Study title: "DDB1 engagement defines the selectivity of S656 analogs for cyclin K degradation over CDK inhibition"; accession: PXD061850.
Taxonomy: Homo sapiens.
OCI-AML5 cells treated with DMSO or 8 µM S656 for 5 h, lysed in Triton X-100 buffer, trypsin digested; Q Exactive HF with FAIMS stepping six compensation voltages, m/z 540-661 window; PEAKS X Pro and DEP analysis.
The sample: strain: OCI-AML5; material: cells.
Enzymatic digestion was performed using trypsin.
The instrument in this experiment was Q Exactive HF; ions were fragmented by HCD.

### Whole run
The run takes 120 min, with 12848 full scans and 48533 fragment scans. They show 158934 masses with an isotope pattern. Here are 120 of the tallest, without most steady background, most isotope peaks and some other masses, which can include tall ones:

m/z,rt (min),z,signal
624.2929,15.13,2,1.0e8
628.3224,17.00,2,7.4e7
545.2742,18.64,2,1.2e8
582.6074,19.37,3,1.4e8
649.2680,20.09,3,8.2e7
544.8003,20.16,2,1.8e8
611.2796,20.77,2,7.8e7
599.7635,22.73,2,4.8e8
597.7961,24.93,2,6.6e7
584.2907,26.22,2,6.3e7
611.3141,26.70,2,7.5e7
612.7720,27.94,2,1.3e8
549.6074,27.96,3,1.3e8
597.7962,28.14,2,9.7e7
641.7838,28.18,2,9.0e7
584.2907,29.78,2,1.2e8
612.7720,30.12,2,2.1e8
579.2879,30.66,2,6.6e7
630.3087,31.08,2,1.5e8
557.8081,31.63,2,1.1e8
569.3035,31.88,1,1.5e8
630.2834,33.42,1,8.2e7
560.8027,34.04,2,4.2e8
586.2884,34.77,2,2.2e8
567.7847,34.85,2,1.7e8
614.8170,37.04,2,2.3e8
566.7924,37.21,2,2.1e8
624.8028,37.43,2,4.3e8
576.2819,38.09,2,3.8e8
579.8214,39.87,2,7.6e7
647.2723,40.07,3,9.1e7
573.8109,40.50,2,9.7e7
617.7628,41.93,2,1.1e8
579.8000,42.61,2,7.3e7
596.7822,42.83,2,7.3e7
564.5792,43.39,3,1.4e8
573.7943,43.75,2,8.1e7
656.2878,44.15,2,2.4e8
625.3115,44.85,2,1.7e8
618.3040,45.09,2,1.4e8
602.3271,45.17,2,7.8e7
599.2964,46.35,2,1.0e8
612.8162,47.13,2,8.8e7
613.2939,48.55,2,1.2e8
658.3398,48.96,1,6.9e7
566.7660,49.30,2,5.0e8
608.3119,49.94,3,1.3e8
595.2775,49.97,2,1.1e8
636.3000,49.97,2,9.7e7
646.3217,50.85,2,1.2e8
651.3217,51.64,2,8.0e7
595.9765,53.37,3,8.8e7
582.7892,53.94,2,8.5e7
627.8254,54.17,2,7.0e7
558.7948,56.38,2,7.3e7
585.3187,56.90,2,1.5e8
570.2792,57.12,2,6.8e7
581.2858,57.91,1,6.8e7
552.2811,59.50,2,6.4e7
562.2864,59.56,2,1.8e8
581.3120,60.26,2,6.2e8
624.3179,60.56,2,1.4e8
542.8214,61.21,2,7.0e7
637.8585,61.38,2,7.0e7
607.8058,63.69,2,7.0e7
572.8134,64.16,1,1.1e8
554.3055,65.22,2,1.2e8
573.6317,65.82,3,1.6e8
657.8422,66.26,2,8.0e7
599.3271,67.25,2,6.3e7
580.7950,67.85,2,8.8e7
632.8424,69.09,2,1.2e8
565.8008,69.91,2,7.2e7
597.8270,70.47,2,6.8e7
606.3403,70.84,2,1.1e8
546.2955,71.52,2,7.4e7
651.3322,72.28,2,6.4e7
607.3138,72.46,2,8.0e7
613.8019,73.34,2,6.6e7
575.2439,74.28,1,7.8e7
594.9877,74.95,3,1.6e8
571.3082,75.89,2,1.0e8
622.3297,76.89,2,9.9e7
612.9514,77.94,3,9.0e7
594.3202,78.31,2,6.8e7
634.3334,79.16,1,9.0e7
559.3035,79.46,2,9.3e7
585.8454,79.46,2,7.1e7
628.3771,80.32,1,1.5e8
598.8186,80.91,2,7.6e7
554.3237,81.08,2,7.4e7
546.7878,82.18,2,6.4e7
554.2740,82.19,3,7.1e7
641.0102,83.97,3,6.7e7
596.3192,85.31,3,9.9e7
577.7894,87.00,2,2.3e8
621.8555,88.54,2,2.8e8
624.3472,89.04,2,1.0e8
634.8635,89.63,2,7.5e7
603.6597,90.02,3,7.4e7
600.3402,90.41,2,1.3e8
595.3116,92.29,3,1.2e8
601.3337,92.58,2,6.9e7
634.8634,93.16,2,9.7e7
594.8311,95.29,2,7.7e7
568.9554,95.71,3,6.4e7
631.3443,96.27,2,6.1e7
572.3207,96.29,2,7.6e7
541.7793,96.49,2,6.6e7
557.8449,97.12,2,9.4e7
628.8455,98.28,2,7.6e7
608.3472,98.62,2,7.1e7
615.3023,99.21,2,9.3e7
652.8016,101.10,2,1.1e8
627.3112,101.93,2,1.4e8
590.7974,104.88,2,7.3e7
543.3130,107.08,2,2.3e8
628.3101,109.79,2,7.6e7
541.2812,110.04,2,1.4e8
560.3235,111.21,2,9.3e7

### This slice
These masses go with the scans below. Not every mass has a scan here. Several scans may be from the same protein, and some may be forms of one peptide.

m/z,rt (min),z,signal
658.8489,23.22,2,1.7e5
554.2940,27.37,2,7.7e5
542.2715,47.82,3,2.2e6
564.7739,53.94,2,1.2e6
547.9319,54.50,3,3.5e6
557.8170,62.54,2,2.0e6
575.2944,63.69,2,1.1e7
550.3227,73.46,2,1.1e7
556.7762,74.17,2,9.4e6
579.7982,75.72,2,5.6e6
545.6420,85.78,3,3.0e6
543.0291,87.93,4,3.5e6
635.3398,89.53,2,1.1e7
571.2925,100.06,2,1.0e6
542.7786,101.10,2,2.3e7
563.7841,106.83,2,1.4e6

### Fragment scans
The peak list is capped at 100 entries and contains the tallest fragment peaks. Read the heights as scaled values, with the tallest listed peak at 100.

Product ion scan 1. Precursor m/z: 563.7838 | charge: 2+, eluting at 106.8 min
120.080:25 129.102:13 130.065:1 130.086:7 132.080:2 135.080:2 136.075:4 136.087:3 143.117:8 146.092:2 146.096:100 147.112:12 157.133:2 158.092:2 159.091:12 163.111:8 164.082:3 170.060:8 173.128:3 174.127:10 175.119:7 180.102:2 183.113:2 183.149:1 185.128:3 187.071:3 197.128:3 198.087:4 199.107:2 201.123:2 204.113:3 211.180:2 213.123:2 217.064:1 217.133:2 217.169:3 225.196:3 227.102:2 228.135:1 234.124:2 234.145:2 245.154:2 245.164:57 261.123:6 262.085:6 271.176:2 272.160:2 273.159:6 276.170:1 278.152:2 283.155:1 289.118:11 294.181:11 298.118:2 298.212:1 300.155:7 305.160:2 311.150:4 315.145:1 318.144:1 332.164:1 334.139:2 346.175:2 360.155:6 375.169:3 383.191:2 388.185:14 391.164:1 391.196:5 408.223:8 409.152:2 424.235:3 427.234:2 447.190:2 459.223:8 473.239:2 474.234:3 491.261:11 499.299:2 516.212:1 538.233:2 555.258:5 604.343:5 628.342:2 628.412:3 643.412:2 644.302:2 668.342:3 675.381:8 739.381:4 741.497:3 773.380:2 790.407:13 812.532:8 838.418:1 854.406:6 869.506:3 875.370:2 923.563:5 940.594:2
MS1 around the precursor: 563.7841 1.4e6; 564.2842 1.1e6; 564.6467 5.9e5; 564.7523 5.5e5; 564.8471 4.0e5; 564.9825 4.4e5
Marked peaks: immonium F = 120.080, y1-H2O+ = 129.102, y1-NH3+ = 130.086, y1+ = 147.112, a2+ = 245.164, b2+ = 273.159, y2-H2O+ = 276.170, y2+ = 294.181, internal-DAI = 300.155, internal-AIM[Oxidation] = 332.164, internal-FDA = 334.139, internal-IM[Oxidation]N = 375.169, b3+ = 388.185, y3-NH3+ = 391.196, y3+ = 408.223, internal-M[Oxidation]NF = 409.152, internal-DAIM[Oxidation] = 447.190, b4+ = 459.223, y4-CH4SO+ = 491.261, y4-NH3+ = 538.233, y4+ = 555.258, y5-CH4SO+ = 604.343, y5+ = 668.342, y6-CH4SO+ = 675.381, y6+ = 739.381, y7-CH4SO+ = 790.407, y7+ = 854.406
Peptide: [Delta:H(2)C(2)]-VFDAIM[Oxidation]NFK, 0.90

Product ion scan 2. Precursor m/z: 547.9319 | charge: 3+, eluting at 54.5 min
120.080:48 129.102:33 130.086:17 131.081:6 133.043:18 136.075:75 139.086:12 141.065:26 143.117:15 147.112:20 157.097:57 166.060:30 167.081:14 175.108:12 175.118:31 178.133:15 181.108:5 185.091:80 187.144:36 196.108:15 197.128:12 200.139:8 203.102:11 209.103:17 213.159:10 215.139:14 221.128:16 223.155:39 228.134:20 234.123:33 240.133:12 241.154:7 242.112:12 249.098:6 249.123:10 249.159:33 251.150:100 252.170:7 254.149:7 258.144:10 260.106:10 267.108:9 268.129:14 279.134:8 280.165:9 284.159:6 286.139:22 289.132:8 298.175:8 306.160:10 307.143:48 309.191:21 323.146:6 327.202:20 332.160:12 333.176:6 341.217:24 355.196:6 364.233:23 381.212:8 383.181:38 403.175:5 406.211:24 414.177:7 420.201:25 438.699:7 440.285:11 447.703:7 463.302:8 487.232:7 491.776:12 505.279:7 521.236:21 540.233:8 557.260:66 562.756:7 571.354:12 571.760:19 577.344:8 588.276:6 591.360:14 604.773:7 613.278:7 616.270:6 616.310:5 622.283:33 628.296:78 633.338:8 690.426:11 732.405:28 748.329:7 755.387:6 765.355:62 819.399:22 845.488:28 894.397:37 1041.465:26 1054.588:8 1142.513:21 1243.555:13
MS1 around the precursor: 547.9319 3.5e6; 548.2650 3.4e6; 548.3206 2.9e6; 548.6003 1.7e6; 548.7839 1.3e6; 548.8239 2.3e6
Marked peaks: immonium F = 120.080, a2+ = 157.097, b2-H2O+ = 167.081, internal-TT-CO = 175.108, y1+ = 175.118, internal-HA-CO = 181.108, b2+ = 185.091, internal-TI-CO = 187.144, internal-TI-H2O = 197.128, internal-TT = 203.102, internal-HA = 209.103, internal-TI = 215.139, internal-TF-CO = 221.128, internal-EH-H2O = 249.098, internal-TF = 249.123, a3+ = 258.144, internal-EH = 267.108, b3-H2O+ = 268.129, y4++ = 279.134, b3+ = 286.139, y2-NH3+ = 289.132, y2+ = 306.160, internal-AHN = 323.146, b4-H2O+ = 381.212, y6++ = 383.181, y3-NH3+ = 403.175, internal-FEH = 414.177, y3+ = 420.201, y7-H2O++ = 438.699, y7++ = 447.703, y8++ = 521.236, y4-NH3+ = 540.233, y4+ = 557.260, y9-H2O++ = 562.756, y9++ = 571.760, y10-H2O++ = 613.278, y10++ = 622.283, y5+ = 628.296, y6-NH3+ = 748.329, y6+ = 765.355, y7+ = 894.397, y8+ = 1041.465, y9+ = 1142.513, y10+ = 1243.555
Peptide: [Delta:H(2)C(2)]-TGTITTFEHAHNMR, 0.80 / none of these, 0.20

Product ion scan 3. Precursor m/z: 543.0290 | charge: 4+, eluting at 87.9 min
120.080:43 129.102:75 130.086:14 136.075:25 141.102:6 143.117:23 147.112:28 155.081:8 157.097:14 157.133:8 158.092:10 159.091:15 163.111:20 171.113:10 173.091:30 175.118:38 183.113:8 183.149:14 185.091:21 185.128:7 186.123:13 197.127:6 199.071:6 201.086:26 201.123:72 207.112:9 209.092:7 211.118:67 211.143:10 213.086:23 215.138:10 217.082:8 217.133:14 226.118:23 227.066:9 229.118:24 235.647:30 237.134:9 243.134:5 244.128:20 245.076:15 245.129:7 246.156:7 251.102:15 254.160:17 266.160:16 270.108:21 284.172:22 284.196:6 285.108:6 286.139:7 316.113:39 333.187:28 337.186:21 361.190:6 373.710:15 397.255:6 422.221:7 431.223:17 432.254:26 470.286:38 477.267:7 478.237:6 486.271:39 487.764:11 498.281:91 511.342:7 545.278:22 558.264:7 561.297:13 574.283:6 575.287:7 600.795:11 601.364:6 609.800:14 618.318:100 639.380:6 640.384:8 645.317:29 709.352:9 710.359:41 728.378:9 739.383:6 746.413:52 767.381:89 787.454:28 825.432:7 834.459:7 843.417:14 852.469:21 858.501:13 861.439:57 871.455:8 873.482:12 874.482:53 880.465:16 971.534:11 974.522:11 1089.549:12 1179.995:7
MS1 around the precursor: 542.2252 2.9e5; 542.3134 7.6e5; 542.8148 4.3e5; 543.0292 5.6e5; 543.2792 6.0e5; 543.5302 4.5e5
Marked peaks: immonium F = 120.080, y1-NH3+ = 158.092, y1+ = 175.118, b2-NH3+ = 237.134, y2+ = 246.156, b2+ = 254.160, internal-PDG = 270.108, internal-DGL = 286.139, internal-AED = 316.113, y3+ = 333.187, y7++ = 373.710, y8-H2O++ = 422.221, y8++ = 431.223, y4+ = 432.254, a4+ = 470.286, y9++ = 487.764, b4+ = 498.281, y10++ = 545.278, y5+ = 561.297, y11-H2O++ = 600.795, y11++ = 609.800, y6+ = 618.318, y12++ = 645.317, b6+ = 710.359, a7+ = 739.383, y7+ = 746.413, b7+ = 767.381, a8+ = 852.469, y8+ = 861.439, b8+ = 880.465, y9+ = 974.522, y10+ = 1089.549
Peptide: [Delta:H(2)C(2)]-ARPFPDGLAEDIDKGEVSAR, 0.85 / none of these, 0.15

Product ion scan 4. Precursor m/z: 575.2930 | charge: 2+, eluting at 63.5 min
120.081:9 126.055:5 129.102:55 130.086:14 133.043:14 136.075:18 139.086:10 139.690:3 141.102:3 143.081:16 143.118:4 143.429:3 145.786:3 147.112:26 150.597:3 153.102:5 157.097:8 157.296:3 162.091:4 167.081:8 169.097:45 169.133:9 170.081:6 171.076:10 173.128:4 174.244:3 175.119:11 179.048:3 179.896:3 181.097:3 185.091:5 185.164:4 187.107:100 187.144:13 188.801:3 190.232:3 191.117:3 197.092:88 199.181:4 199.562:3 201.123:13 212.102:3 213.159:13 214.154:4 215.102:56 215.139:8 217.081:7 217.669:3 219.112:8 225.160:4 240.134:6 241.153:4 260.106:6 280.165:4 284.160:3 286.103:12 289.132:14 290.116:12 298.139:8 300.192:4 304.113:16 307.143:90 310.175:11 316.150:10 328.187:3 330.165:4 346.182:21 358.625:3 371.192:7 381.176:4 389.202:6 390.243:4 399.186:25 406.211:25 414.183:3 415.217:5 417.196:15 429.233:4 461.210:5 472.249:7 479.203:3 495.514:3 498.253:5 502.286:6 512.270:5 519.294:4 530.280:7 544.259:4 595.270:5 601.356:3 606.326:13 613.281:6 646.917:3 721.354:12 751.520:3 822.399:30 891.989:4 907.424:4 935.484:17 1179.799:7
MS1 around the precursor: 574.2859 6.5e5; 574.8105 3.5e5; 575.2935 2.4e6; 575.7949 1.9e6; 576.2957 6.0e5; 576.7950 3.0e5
Marked peaks: y1-H2O+ = 129.102, y1-NH3+ = 130.086, immonium C(cam) = 133.043, y1+ = 147.112, internal-SL-CO = 173.128, internal-LV-CO = 185.164, a2+ = 187.107, internal-TL-CO = 187.144, b2-H2O+ = 197.092, internal-SL = 201.123, internal-LV = 213.159, b2+ = 215.102, internal-TL = 215.139, internal-TD = 217.081, internal-VC[Carbamidomethyl] = 260.106, internal-TDS-H2O = 286.103, y2-H2O+ = 289.132, y2-NH3+ = 290.116, internal-DSL-H2O = 298.139, a3+ = 300.192, internal-TDS = 304.113, y2+ = 307.143, b3-H2O+ = 310.175, internal-DSL = 316.150, b3+ = 328.187, internal-LTD = 330.165, y3+ = 406.211, internal-DSLV = 415.217, internal-LTDS = 417.196, b4+ = 429.233, y4+ = 519.294, b5+ = 544.259, y5+ = 606.326, b6-H2O+ = 613.281, y6+ = 721.354, y7+ = 822.399, y8+ = 935.484
Peptide: [Delta:H(2)C(2)]-STLTDSLVC[Carbamidomethyl]K, 0.90

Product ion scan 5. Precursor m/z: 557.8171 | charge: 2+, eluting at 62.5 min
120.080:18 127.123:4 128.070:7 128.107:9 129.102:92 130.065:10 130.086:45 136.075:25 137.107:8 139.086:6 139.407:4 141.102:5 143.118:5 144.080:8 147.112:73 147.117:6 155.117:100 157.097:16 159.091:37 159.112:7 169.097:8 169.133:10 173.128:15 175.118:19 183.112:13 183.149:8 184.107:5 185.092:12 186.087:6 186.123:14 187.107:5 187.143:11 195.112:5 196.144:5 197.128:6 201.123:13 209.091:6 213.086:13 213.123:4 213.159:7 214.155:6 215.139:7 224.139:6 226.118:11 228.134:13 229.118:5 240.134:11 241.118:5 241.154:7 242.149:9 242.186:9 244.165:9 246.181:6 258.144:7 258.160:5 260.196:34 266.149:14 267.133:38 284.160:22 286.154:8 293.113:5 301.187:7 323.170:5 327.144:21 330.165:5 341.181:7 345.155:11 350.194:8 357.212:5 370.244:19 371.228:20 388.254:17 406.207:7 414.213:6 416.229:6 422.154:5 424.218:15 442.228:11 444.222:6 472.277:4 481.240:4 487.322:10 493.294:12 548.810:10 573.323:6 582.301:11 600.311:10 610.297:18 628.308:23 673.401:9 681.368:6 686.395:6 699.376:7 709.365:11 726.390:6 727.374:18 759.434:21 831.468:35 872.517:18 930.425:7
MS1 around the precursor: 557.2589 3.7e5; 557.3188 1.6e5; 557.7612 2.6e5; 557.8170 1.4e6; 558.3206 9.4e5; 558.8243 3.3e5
Marked peaks: a1+ = 128.070, y1-H2O+ = 129.102, y1-NH3+ = 130.086, y1+ = 147.112, immonium W = 159.091, y2-H2O+ = 242.186, y4++ = 244.165, y2+ = 260.196, b2-H2O+ = 266.149, b2-NH3+ = 267.133, b2+ = 284.160, b3-H2O+ = 323.170, internal-GTW-H2O = 327.144, b3+ = 341.181, internal-GTW = 345.155, y3-H2O+ = 370.244, y3-NH3+ = 371.228, y3+ = 388.254, internal-WVQ = 414.213, b4-H2O+ = 424.218, b4+ = 442.228, internal-GTWV = 444.222, y4+ = 487.322, precursor-H2O++ = 548.810, a5+ = 600.311, b5-H2O+ = 610.297, b5+ = 628.308, y5+ = 673.401, a6+ = 699.376, b6-H2O+ = 709.365, b6+ = 727.374, y7+ = 831.468
Peptide: [Delta:H(2)C(2)]-EKGTWVQLK, 0.90

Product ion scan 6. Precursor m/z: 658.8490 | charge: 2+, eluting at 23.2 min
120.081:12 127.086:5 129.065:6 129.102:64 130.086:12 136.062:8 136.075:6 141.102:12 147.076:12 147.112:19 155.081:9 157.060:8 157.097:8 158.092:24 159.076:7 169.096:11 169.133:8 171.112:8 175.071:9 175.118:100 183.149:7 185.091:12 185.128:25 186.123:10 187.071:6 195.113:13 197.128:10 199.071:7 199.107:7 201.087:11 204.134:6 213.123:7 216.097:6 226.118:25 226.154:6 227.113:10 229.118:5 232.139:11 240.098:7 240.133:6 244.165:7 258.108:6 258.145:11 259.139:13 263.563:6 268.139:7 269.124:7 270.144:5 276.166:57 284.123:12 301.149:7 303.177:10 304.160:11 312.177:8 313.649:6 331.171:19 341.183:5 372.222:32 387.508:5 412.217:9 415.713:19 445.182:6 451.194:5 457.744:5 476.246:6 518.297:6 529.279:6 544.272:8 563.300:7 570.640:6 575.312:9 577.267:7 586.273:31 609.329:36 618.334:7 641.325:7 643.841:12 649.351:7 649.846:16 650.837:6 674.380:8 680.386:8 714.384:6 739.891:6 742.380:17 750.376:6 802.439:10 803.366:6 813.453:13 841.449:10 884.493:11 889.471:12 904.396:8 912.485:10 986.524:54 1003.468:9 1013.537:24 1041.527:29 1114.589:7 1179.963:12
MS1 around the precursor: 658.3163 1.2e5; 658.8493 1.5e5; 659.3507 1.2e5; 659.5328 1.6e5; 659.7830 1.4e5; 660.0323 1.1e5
Marked peaks: a2+ = 147.076, b2-H2O+ = 157.060, y1-NH3+ = 158.092, b2+ = 175.071, y1+ = 175.118, y2-NH3+ = 259.139, y2+ = 276.166, a3+ = 303.177, b6-NH3++ = 313.649, b3+ = 331.171, internal-PSQV = 412.217, y4+ = 476.246, y10-NH3++ = 563.300, y5+ = 575.312, precursor-H2O++ = 649.846, y6+ = 674.380, a7+ = 714.384, b7+ = 742.380, y7+ = 802.439, a8+ = 813.453, b8+ = 841.449, a9+ = 884.493, y8+ = 889.471, b9+ = 912.485, y9+ = 986.524, a10+ = 1013.537, b10+ = 1041.527
Peptide: SSRPSQVVAETR, 0.99

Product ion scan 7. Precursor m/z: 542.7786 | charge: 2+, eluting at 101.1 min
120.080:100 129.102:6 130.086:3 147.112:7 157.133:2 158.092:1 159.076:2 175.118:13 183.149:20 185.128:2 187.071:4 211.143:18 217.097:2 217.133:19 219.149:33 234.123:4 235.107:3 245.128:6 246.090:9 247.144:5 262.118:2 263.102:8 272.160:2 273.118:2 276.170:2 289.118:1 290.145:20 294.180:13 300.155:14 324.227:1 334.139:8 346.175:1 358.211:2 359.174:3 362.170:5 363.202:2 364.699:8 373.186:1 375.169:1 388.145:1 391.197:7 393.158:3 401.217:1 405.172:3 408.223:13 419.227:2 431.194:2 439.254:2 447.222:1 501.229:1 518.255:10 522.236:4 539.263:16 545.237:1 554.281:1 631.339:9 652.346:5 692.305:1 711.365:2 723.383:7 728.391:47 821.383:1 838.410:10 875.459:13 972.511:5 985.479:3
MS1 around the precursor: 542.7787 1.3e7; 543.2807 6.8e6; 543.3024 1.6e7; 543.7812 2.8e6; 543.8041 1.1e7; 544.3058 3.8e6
Compared with scan 1, the neutral mass is about 42.01 Da lighter. The peaks in common include scan 1's y1+, y2+ and y3+.
Marked peaks: immonium F = 120.080, y1-H2O+ = 129.102, y1-NH3+ = 130.086, y1+ = 147.112, internal-AI-CO = 157.133, internal-DA-CO = 159.076, internal-AI = 185.128, internal-DA = 187.071, a2+ = 219.149, internal-NF-CO = 234.123, internal-FD-CO = 235.107, internal-MN = 246.090, b2+ = 247.144, internal-NF = 262.118, internal-FD = 263.102, y2-H2O+ = 276.170, y2+ = 294.180, internal-DAI = 300.155, internal-FDA = 334.139, internal-IMN = 359.174, b3+ = 362.170, y3-NH3+ = 391.197, internal-MNF = 393.158, y3+ = 408.223, internal-DAIM = 431.194, internal-FDAI = 447.222, y4-NH3+ = 522.236, y4+ = 539.263, y5+ = 652.346, y6+ = 723.383, y7-NH3+ = 821.383, y7+ = 838.410, y8+ = 985.479
Peptide: VFDAIMNFK, 0.99
Apparently also in the isolation window: LPFPIIDDR (2+), giving y1+ = 175.118, b2+ = 211.143, y2+ = 290.145, b3+ = 358.211, y3+ = 405.172, y4+ = 518.255, y5+ = 631.339, y6+ = 728.391, y7+ = 875.459, y8+ = 972.511

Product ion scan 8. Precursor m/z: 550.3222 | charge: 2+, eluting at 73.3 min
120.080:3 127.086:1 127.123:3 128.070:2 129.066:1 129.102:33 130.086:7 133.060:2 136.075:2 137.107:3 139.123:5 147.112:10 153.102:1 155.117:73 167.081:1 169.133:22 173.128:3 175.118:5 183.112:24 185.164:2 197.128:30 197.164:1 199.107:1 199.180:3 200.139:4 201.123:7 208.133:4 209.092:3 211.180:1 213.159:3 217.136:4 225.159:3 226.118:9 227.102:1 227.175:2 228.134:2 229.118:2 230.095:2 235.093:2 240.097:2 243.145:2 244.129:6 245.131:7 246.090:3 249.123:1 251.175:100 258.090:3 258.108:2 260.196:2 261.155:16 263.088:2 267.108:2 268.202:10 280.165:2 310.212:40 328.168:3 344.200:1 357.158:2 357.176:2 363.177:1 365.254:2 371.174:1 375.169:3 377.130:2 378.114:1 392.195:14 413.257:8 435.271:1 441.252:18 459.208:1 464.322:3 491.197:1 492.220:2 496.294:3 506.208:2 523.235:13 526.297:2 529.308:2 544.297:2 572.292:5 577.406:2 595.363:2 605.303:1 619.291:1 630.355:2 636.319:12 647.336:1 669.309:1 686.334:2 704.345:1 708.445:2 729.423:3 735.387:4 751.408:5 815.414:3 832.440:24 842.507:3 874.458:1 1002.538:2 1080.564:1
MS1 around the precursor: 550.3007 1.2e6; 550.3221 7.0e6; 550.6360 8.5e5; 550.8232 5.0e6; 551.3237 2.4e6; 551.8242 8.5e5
Marked peaks: y1-H2O+ = 129.102, y1-NH3+ = 130.086, y1+ = 147.112, y2-H2O+ = 243.145, y2-NH3+ = 244.129, b2-NH3+ = 251.175, y2+ = 261.155, b2+ = 268.202, internal-PVL = 310.212, internal-VLM = 344.200, b3+ = 365.254, y3-NH3+ = 375.169, internal-MMN = 377.130, y3+ = 392.195, internal-PVLM = 441.252, b4+ = 464.322, y4-NH3+ = 506.208, y4+ = 523.235, internal-PVLMM = 572.292, b5+ = 577.406, y5-NH3+ = 619.291, y5+ = 636.319, internal-PVLMMN = 686.334, b6+ = 708.445, y6+ = 735.387, y7-NH3+ = 815.414, y7+ = 832.440
Peptide: [Delta:H(2)C(2)]-IKPVLMMNK, 0.90

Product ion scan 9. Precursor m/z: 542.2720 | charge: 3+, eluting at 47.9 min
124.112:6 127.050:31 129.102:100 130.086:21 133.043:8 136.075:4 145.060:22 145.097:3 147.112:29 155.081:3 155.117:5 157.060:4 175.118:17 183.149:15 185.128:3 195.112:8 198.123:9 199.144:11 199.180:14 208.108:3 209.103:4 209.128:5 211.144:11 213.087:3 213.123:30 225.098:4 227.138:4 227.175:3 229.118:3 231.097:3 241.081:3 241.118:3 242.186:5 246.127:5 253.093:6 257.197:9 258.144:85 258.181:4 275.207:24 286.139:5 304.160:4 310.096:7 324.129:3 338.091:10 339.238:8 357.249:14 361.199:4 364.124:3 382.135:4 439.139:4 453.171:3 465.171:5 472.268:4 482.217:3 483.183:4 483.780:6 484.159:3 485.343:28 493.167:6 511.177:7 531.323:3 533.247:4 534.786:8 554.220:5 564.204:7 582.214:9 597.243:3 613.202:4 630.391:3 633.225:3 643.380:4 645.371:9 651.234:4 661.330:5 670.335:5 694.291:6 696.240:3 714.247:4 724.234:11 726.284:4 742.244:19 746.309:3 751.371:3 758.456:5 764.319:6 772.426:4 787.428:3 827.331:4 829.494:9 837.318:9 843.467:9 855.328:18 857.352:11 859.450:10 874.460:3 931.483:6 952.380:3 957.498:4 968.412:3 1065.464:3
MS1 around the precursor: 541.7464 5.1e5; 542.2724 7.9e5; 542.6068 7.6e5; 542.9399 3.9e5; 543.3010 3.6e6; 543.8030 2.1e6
Marked peaks: y1-H2O+ = 129.102, y1-NH3+ = 130.086, immonium C(cam) = 133.043, a1+ = 145.060, y1+ = 147.112, y2-H2O+ = 257.197, a2+ = 258.144, y2-NH3+ = 258.181, y2+ = 275.207, b2+ = 286.139, internal-DHA = 324.129, internal-PIK = 339.238, internal-EDH-H2O = 364.124, internal-EDH = 382.135, internal-EDHA = 453.171, internal-HAC[Carbamidomethyl]I = 482.217, y8++ = 483.780, internal-DHAC[Carbamidomethyl] = 484.159, y4+ = 485.343, internal-EEDH = 511.177, y11-H2O++ = 661.330, y11++ = 670.335, y6+ = 758.456, y7+ = 829.494
Peptide: [Carbamidomethyl]-DLEEDHAC[Carbamidomethyl]IPIKK, 0.65 / D[Carbamidomethyl]LEEDHAC[Carbamidomethyl]IPIKK, 0.05 / none of these, 0.30
The doubt is over which residue is modified.

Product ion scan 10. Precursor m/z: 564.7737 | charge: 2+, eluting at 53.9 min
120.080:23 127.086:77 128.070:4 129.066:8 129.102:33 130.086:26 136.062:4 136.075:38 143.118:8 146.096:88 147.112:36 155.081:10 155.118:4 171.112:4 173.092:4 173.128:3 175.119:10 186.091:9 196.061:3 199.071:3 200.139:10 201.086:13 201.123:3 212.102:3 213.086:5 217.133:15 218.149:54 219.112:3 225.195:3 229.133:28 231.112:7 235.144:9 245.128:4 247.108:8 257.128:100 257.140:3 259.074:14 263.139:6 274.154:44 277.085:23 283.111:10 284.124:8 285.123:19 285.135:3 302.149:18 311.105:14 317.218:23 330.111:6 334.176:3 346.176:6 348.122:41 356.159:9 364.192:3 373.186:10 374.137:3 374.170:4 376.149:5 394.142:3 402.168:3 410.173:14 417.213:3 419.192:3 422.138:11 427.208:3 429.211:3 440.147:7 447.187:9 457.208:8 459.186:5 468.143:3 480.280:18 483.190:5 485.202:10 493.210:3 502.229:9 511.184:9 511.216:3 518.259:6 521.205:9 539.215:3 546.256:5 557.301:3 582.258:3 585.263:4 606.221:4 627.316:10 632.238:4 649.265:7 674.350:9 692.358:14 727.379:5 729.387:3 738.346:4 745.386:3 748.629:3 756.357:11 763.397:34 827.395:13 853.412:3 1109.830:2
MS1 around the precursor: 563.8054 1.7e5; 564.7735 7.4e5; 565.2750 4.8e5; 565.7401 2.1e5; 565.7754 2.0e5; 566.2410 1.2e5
Marked peaks: immonium F = 120.080, a1+ = 127.086, y1-H2O+ = 129.102, y1-NH3+ = 130.086, immonium Y = 136.075, y1+ = 147.112, b1+ = 155.081, y2-H2O+ = 200.139, y2-NH3+ = 201.123, y2+ = 218.149, a2+ = 274.154, b2-NH3+ = 285.123, b2+ = 302.149, y3+ = 317.218, internal-AEM[Oxidation]-H2O = 330.111, internal-YVA = 334.176, internal-AEM[Oxidation] = 348.122, b3-NH3+ = 356.159, b3+ = 373.186, internal-M[Oxidation]YV = 410.173, internal-EM[Oxidation]Y-H2O = 422.138, internal-EM[Oxidation]Y = 440.147, y4+ = 480.280, b4-NH3+ = 485.202, b4+ = 502.229, internal-AEM[Oxidation]Y = 511.184, internal-EM[Oxidation]YV = 539.215, b5-CH4SO+ = 585.263, y5+ = 627.316, b5-NH3+ = 632.238, b5+ = 649.265, y6-CH4SO+ = 692.358, y6-H2O+ = 738.346, y6+ = 756.357, y7-CH4SO+ = 763.397, y7+ = 827.395
Peptide: [Delta:H(2)C(2)]-QFAEM[Oxidation]YVAK, 0.85 / none of these, 0.15

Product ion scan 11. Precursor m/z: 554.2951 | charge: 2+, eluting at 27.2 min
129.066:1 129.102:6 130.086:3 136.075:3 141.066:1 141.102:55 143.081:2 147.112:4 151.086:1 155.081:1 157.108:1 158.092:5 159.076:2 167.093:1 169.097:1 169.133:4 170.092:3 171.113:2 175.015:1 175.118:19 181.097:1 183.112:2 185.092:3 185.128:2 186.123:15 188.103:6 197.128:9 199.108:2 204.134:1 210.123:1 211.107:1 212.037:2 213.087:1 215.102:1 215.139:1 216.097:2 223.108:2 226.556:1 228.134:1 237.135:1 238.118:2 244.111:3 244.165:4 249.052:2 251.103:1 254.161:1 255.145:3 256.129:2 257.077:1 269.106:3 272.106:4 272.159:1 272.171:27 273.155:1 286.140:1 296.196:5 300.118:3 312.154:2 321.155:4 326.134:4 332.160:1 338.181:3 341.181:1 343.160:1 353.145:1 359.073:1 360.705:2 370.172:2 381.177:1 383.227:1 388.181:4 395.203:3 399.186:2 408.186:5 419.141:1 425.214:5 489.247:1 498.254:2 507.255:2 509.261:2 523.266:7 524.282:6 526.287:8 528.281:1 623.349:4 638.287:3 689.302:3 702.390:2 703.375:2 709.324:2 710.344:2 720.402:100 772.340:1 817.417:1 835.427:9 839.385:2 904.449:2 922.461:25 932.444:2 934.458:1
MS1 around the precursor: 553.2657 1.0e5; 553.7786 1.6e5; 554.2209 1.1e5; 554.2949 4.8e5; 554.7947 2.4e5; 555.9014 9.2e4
Marked peaks: immonium Y = 136.075, y1-H2O+ = 157.108, y1-NH3+ = 158.092, internal-PV-CO = 169.133, y1+ = 175.118, internal-DP-CO = 185.092, b1+ = 186.123, internal-PV = 197.128, internal-DP = 213.087, internal-SY-CO = 223.108, internal-SY = 251.103, b2-H2O+ = 255.145, b2-NH3+ = 256.129, b2+ = 273.155, internal-PVV = 296.196, internal-SDP = 300.118, internal-DPV = 312.154, y2-NH3+ = 321.155, y2+ = 338.181, y6++ = 360.705, b3-H2O+ = 370.172, internal-PVVS = 383.227, b3+ = 388.181, internal-SDPV = 399.186, y3-NH3+ = 408.186, y3+ = 425.214, y4-NH3+ = 507.255, y4+ = 524.282, y5+ = 623.349, y6-H2O+ = 702.390, y6-NH3+ = 703.375, y6+ = 720.402, y7-H2O+ = 817.417, y7+ = 835.427, y8-H2O+ = 904.449, y8+ = 922.461
Peptide: [Carbamidomethyl]-KSDPVVSYR, 0.90

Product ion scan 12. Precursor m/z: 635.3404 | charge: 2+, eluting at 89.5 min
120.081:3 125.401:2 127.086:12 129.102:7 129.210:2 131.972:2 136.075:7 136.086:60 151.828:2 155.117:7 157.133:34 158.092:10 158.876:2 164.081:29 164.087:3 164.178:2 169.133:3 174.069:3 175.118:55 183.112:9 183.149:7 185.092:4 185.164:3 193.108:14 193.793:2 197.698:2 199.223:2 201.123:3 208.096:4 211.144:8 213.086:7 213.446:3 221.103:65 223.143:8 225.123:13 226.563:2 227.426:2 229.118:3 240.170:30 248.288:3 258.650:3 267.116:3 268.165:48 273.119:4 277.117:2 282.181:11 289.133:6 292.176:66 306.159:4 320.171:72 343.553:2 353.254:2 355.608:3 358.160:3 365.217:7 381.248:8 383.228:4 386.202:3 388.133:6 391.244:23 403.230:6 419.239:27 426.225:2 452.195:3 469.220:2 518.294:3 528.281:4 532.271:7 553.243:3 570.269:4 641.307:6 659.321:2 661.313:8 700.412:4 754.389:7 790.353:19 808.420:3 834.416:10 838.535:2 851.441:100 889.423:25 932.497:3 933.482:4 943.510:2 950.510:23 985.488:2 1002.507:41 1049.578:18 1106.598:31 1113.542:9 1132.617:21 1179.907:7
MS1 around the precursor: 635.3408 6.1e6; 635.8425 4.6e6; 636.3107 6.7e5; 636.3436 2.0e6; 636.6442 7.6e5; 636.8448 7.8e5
Marked peaks: immonium Y = 136.075, a1+ = 136.086, y1-NH3+ = 158.092, b1+ = 164.081, y1+ = 175.118, internal-PL-CO = 183.149, a2+ = 193.108, internal-PL = 211.144, b2+ = 221.103, b5++ = 258.650, internal-PLA = 282.181, y2-NH3+ = 289.133, a3+ = 292.176, y2+ = 306.159, b3+ = 320.171, internal-VPLA = 381.248, internal-PLAT = 383.228, a4+ = 391.244, b4+ = 419.239, y7++ = 426.225, y3-NH3+ = 452.195, y3+ = 469.220, y4-NH3+ = 553.243, y4+ = 570.269, y5+ = 641.307, b7+ = 700.412, y6+ = 754.389, y7-NH3+ = 834.416, y7+ = 851.441, y8-H2O+ = 932.497, y8-NH3+ = 933.482, y8+ = 950.510, y9+ = 1049.578, y10+ = 1106.598
Peptide: [Delta:H(2)C(2)]-HGVVPLATYMR, 0.90

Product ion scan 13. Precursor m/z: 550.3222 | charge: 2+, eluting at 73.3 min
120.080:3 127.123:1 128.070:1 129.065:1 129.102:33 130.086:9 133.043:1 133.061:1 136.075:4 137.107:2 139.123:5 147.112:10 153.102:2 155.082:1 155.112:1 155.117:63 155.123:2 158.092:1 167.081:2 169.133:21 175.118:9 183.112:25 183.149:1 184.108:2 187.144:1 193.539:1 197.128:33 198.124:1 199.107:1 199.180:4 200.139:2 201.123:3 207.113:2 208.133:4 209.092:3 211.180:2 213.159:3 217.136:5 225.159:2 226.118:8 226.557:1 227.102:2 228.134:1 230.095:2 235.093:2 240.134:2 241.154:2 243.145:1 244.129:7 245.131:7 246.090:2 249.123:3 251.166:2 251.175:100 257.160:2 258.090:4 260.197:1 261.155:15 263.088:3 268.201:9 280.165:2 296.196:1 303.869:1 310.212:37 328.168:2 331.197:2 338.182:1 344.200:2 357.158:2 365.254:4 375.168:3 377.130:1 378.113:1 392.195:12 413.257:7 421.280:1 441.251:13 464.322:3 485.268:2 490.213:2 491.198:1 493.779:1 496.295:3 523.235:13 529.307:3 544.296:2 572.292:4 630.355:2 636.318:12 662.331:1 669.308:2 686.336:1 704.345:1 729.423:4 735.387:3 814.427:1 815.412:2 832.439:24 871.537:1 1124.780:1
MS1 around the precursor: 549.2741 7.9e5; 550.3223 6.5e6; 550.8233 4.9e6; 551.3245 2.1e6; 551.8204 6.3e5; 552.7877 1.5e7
Same precursor as scan 8 and at about the same time. The peaks in common include scan 8's b4+, y1+, y2+, y3+, y4+, y5+, y6+ and y7+.
Marked peaks: y1-H2O+ = 129.102, y1-NH3+ = 130.086, y1+ = 147.112, y2-H2O+ = 243.145, y2-NH3+ = 244.129, b2-NH3+ = 251.175, y2+ = 261.155, b2+ = 268.201, internal-PVL = 310.212, internal-VLM = 344.200, b3+ = 365.254, y3-NH3+ = 375.168, internal-MMN = 377.130, y3+ = 392.195, internal-PVLM = 441.251, b4+ = 464.322, internal-LMMN = 490.213, y4+ = 523.235, internal-PVLMM = 572.292, y5+ = 636.318, internal-PVLMMN = 686.336, y6+ = 735.387, y7-NH3+ = 815.412, y7+ = 832.439
Peptide: [Delta:H(2)C(2)]-IKPVLMMNK, 0.65 / none of these, 0.35

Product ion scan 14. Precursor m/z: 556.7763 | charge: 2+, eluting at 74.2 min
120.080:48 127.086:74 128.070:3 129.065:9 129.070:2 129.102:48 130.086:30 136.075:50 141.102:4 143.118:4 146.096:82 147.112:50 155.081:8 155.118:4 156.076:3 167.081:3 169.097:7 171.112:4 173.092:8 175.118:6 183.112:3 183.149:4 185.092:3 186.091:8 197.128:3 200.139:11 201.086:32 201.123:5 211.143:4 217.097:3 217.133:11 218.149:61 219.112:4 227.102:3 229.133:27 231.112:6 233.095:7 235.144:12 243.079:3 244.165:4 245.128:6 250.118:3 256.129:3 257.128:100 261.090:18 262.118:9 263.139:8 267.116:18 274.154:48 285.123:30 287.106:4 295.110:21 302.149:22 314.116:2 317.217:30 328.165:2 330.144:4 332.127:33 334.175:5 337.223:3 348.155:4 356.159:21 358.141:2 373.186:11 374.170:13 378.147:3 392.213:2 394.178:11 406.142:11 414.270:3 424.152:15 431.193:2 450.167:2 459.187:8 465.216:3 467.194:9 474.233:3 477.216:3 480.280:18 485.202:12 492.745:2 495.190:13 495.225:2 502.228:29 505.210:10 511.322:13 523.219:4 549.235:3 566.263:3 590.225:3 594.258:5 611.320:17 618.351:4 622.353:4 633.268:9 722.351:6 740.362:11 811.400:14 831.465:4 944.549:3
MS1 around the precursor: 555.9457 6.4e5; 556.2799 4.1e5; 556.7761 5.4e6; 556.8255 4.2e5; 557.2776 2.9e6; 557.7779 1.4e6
Compared with scan 10, this peptide measures about 15.99 Da lighter. The peaks in common include that scan's b1+, b2+, b3+, b4+, y1+, y2+, y3+ and y4+. Shifted by that mass: scan 10's b5+ to 633.268, y5+ to 611.320, y6+ to 740.362, y7+ to 811.400.
Marked peaks: immonium F = 120.080, a1+ = 127.086, y1-H2O+ = 129.102, y1-NH3+ = 130.086, immonium Y = 136.075, internal-VA-CO = 143.118, y1+ = 147.112, b1+ = 155.081, internal-VA = 171.112, internal-AE-CO = 173.092, y2-H2O+ = 200.139, internal-AE = 201.086, y2-NH3+ = 201.123, y2+ = 218.149, internal-FA = 219.112, internal-EM-CO = 233.095, internal-YV-CO = 235.144, internal-EM-H2O = 243.079, internal-EM = 261.090, internal-YV = 263.139, internal-MY-CO = 267.116, a2+ = 274.154, b2-NH3+ = 285.123, internal-MY = 295.110, b2+ = 302.149, internal-AEM-H2O = 314.116, y3+ = 317.217, internal-FAE-H2O = 330.144, internal-AEM = 332.127, internal-YVA = 334.175, internal-FAE = 348.155, b3-NH3+ = 356.159, b3+ = 373.186, internal-MYV = 394.178, internal-EMY-H2O = 406.142, internal-EMY = 424.152, internal-MYVA = 465.216, a4+ = 474.233, y4+ = 480.280, b4-NH3+ = 485.202, internal-AEMY = 495.190, b4+ = 502.228, internal-EMYV = 523.219, y5+ = 611.320, b5+ = 633.268, y6-H2O+ = 722.351, y6+ = 740.362, y7+ = 811.400
Peptide: [Delta:H(2)C(2)]-QFAEMYVAK, 0.85 / none of these, 0.15

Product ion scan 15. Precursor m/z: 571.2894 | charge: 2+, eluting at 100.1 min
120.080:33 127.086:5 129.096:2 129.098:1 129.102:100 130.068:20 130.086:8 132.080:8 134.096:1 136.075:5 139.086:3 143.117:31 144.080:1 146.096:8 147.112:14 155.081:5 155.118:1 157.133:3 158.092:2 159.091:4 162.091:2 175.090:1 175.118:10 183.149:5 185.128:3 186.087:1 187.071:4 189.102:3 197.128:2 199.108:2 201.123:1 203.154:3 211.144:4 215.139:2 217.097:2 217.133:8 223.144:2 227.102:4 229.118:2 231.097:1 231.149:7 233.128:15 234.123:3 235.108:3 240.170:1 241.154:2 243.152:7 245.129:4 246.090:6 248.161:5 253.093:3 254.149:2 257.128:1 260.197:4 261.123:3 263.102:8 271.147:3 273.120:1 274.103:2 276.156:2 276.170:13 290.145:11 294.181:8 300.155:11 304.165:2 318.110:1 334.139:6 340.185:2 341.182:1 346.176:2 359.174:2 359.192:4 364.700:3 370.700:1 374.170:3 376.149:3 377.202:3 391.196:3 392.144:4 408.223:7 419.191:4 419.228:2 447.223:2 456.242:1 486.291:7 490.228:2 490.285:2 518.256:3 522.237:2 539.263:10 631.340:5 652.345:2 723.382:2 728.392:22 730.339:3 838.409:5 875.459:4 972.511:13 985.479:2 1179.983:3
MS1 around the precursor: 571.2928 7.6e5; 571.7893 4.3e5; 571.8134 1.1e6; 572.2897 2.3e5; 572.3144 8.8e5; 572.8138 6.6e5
Relative to scan 7, the neutral mass is about 57.02 Da heavier. Shared peaks include scan 7's y1+, y2+, y3+, y4+, y5+, y6+, y7+ and y8+. Moved by the same mass: that scan's b2+ to 304.165, b3+ to 419.191.
Marked peaks: immonium F = 120.080, a1+ = 129.102, y1-NH3+ = 130.086, y1+ = 147.112, a2+ = 276.170, y2+ = 294.181, internal-DAI = 300.155, b2+ = 304.165, internal-FDA = 334.139, internal-IMN = 359.174, a3+ = 391.196, y3+ = 408.223, b3+ = 419.191, internal-FDAI = 447.223, b4+ = 490.228, y4-NH3+ = 522.237, y4+ = 539.263, y5+ = 652.345, y6+ = 723.382, y7+ = 838.409, y8+ = 985.479
Peptide: [Carbamidomethyl]-VFDAIMNFK, 0.75 / none of these, 0.25

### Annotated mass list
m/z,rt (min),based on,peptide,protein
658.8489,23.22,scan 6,SSRPSQVVAETR,EEF2
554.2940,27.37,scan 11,[Carbamidomethyl]-KSDPVVSYR,EEF2
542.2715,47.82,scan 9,[Carbamidomethyl]-DLEEDHAC[Carbamidomethyl]IPIKK (uncertain),"EEF2, if the peptide is right"
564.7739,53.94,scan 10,[Delta:H(2)C(2)]-QFAEM[Oxidation]YVAK,EEF2
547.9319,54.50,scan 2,[Delta:H(2)C(2)]-TGTITTFEHAHNMR (uncertain),"EEF2, if the peptide is right"
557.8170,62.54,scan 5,[Delta:H(2)C(2)]-EKGTWVQLK,RPL21
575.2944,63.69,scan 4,[Delta:H(2)C(2)]-STLTDSLVC[Carbamidomethyl]K,EEF2
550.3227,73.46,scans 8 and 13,[Delta:H(2)C(2)]-IKPVLMMNK,EEF2
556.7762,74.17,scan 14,[Delta:H(2)C(2)]-QFAEMYVAK,EEF2
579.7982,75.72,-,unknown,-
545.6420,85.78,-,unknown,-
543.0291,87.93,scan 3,[Delta:H(2)C(2)]-ARPFPDGLAEDIDKGEVSAR,EEF2
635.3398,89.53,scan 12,[Delta:H(2)C(2)]-HGVVPLATYMR,RPL21
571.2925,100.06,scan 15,[Carbamidomethyl]-VFDAIMNFK (uncertain),"EEF2, if the peptide is right"
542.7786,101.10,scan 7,VFDAIMNFK,EEF2
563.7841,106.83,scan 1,[Delta:H(2)C(2)]-VFDAIM[Oxidation]NFK,EEF2

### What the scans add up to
- Scans 1, 3, 4, 6, 7, 8, 10, 11 and 14: 7 peptides of Elongation factor 2 (EEF2, P13639). These scans cover residues 33-42, 151-159, 227-235, 300-308, 572-580, 606-625 and 828-839 of its 858 residues. Scans 2, 9, 13 and 15 may belong here too.
- Scans 5 and 12: 2 peptides of Large ribosomal subunit protein eL21 (RPL21, P46778). These scans cover residues 22-32 and 121-129 of its 160 residues.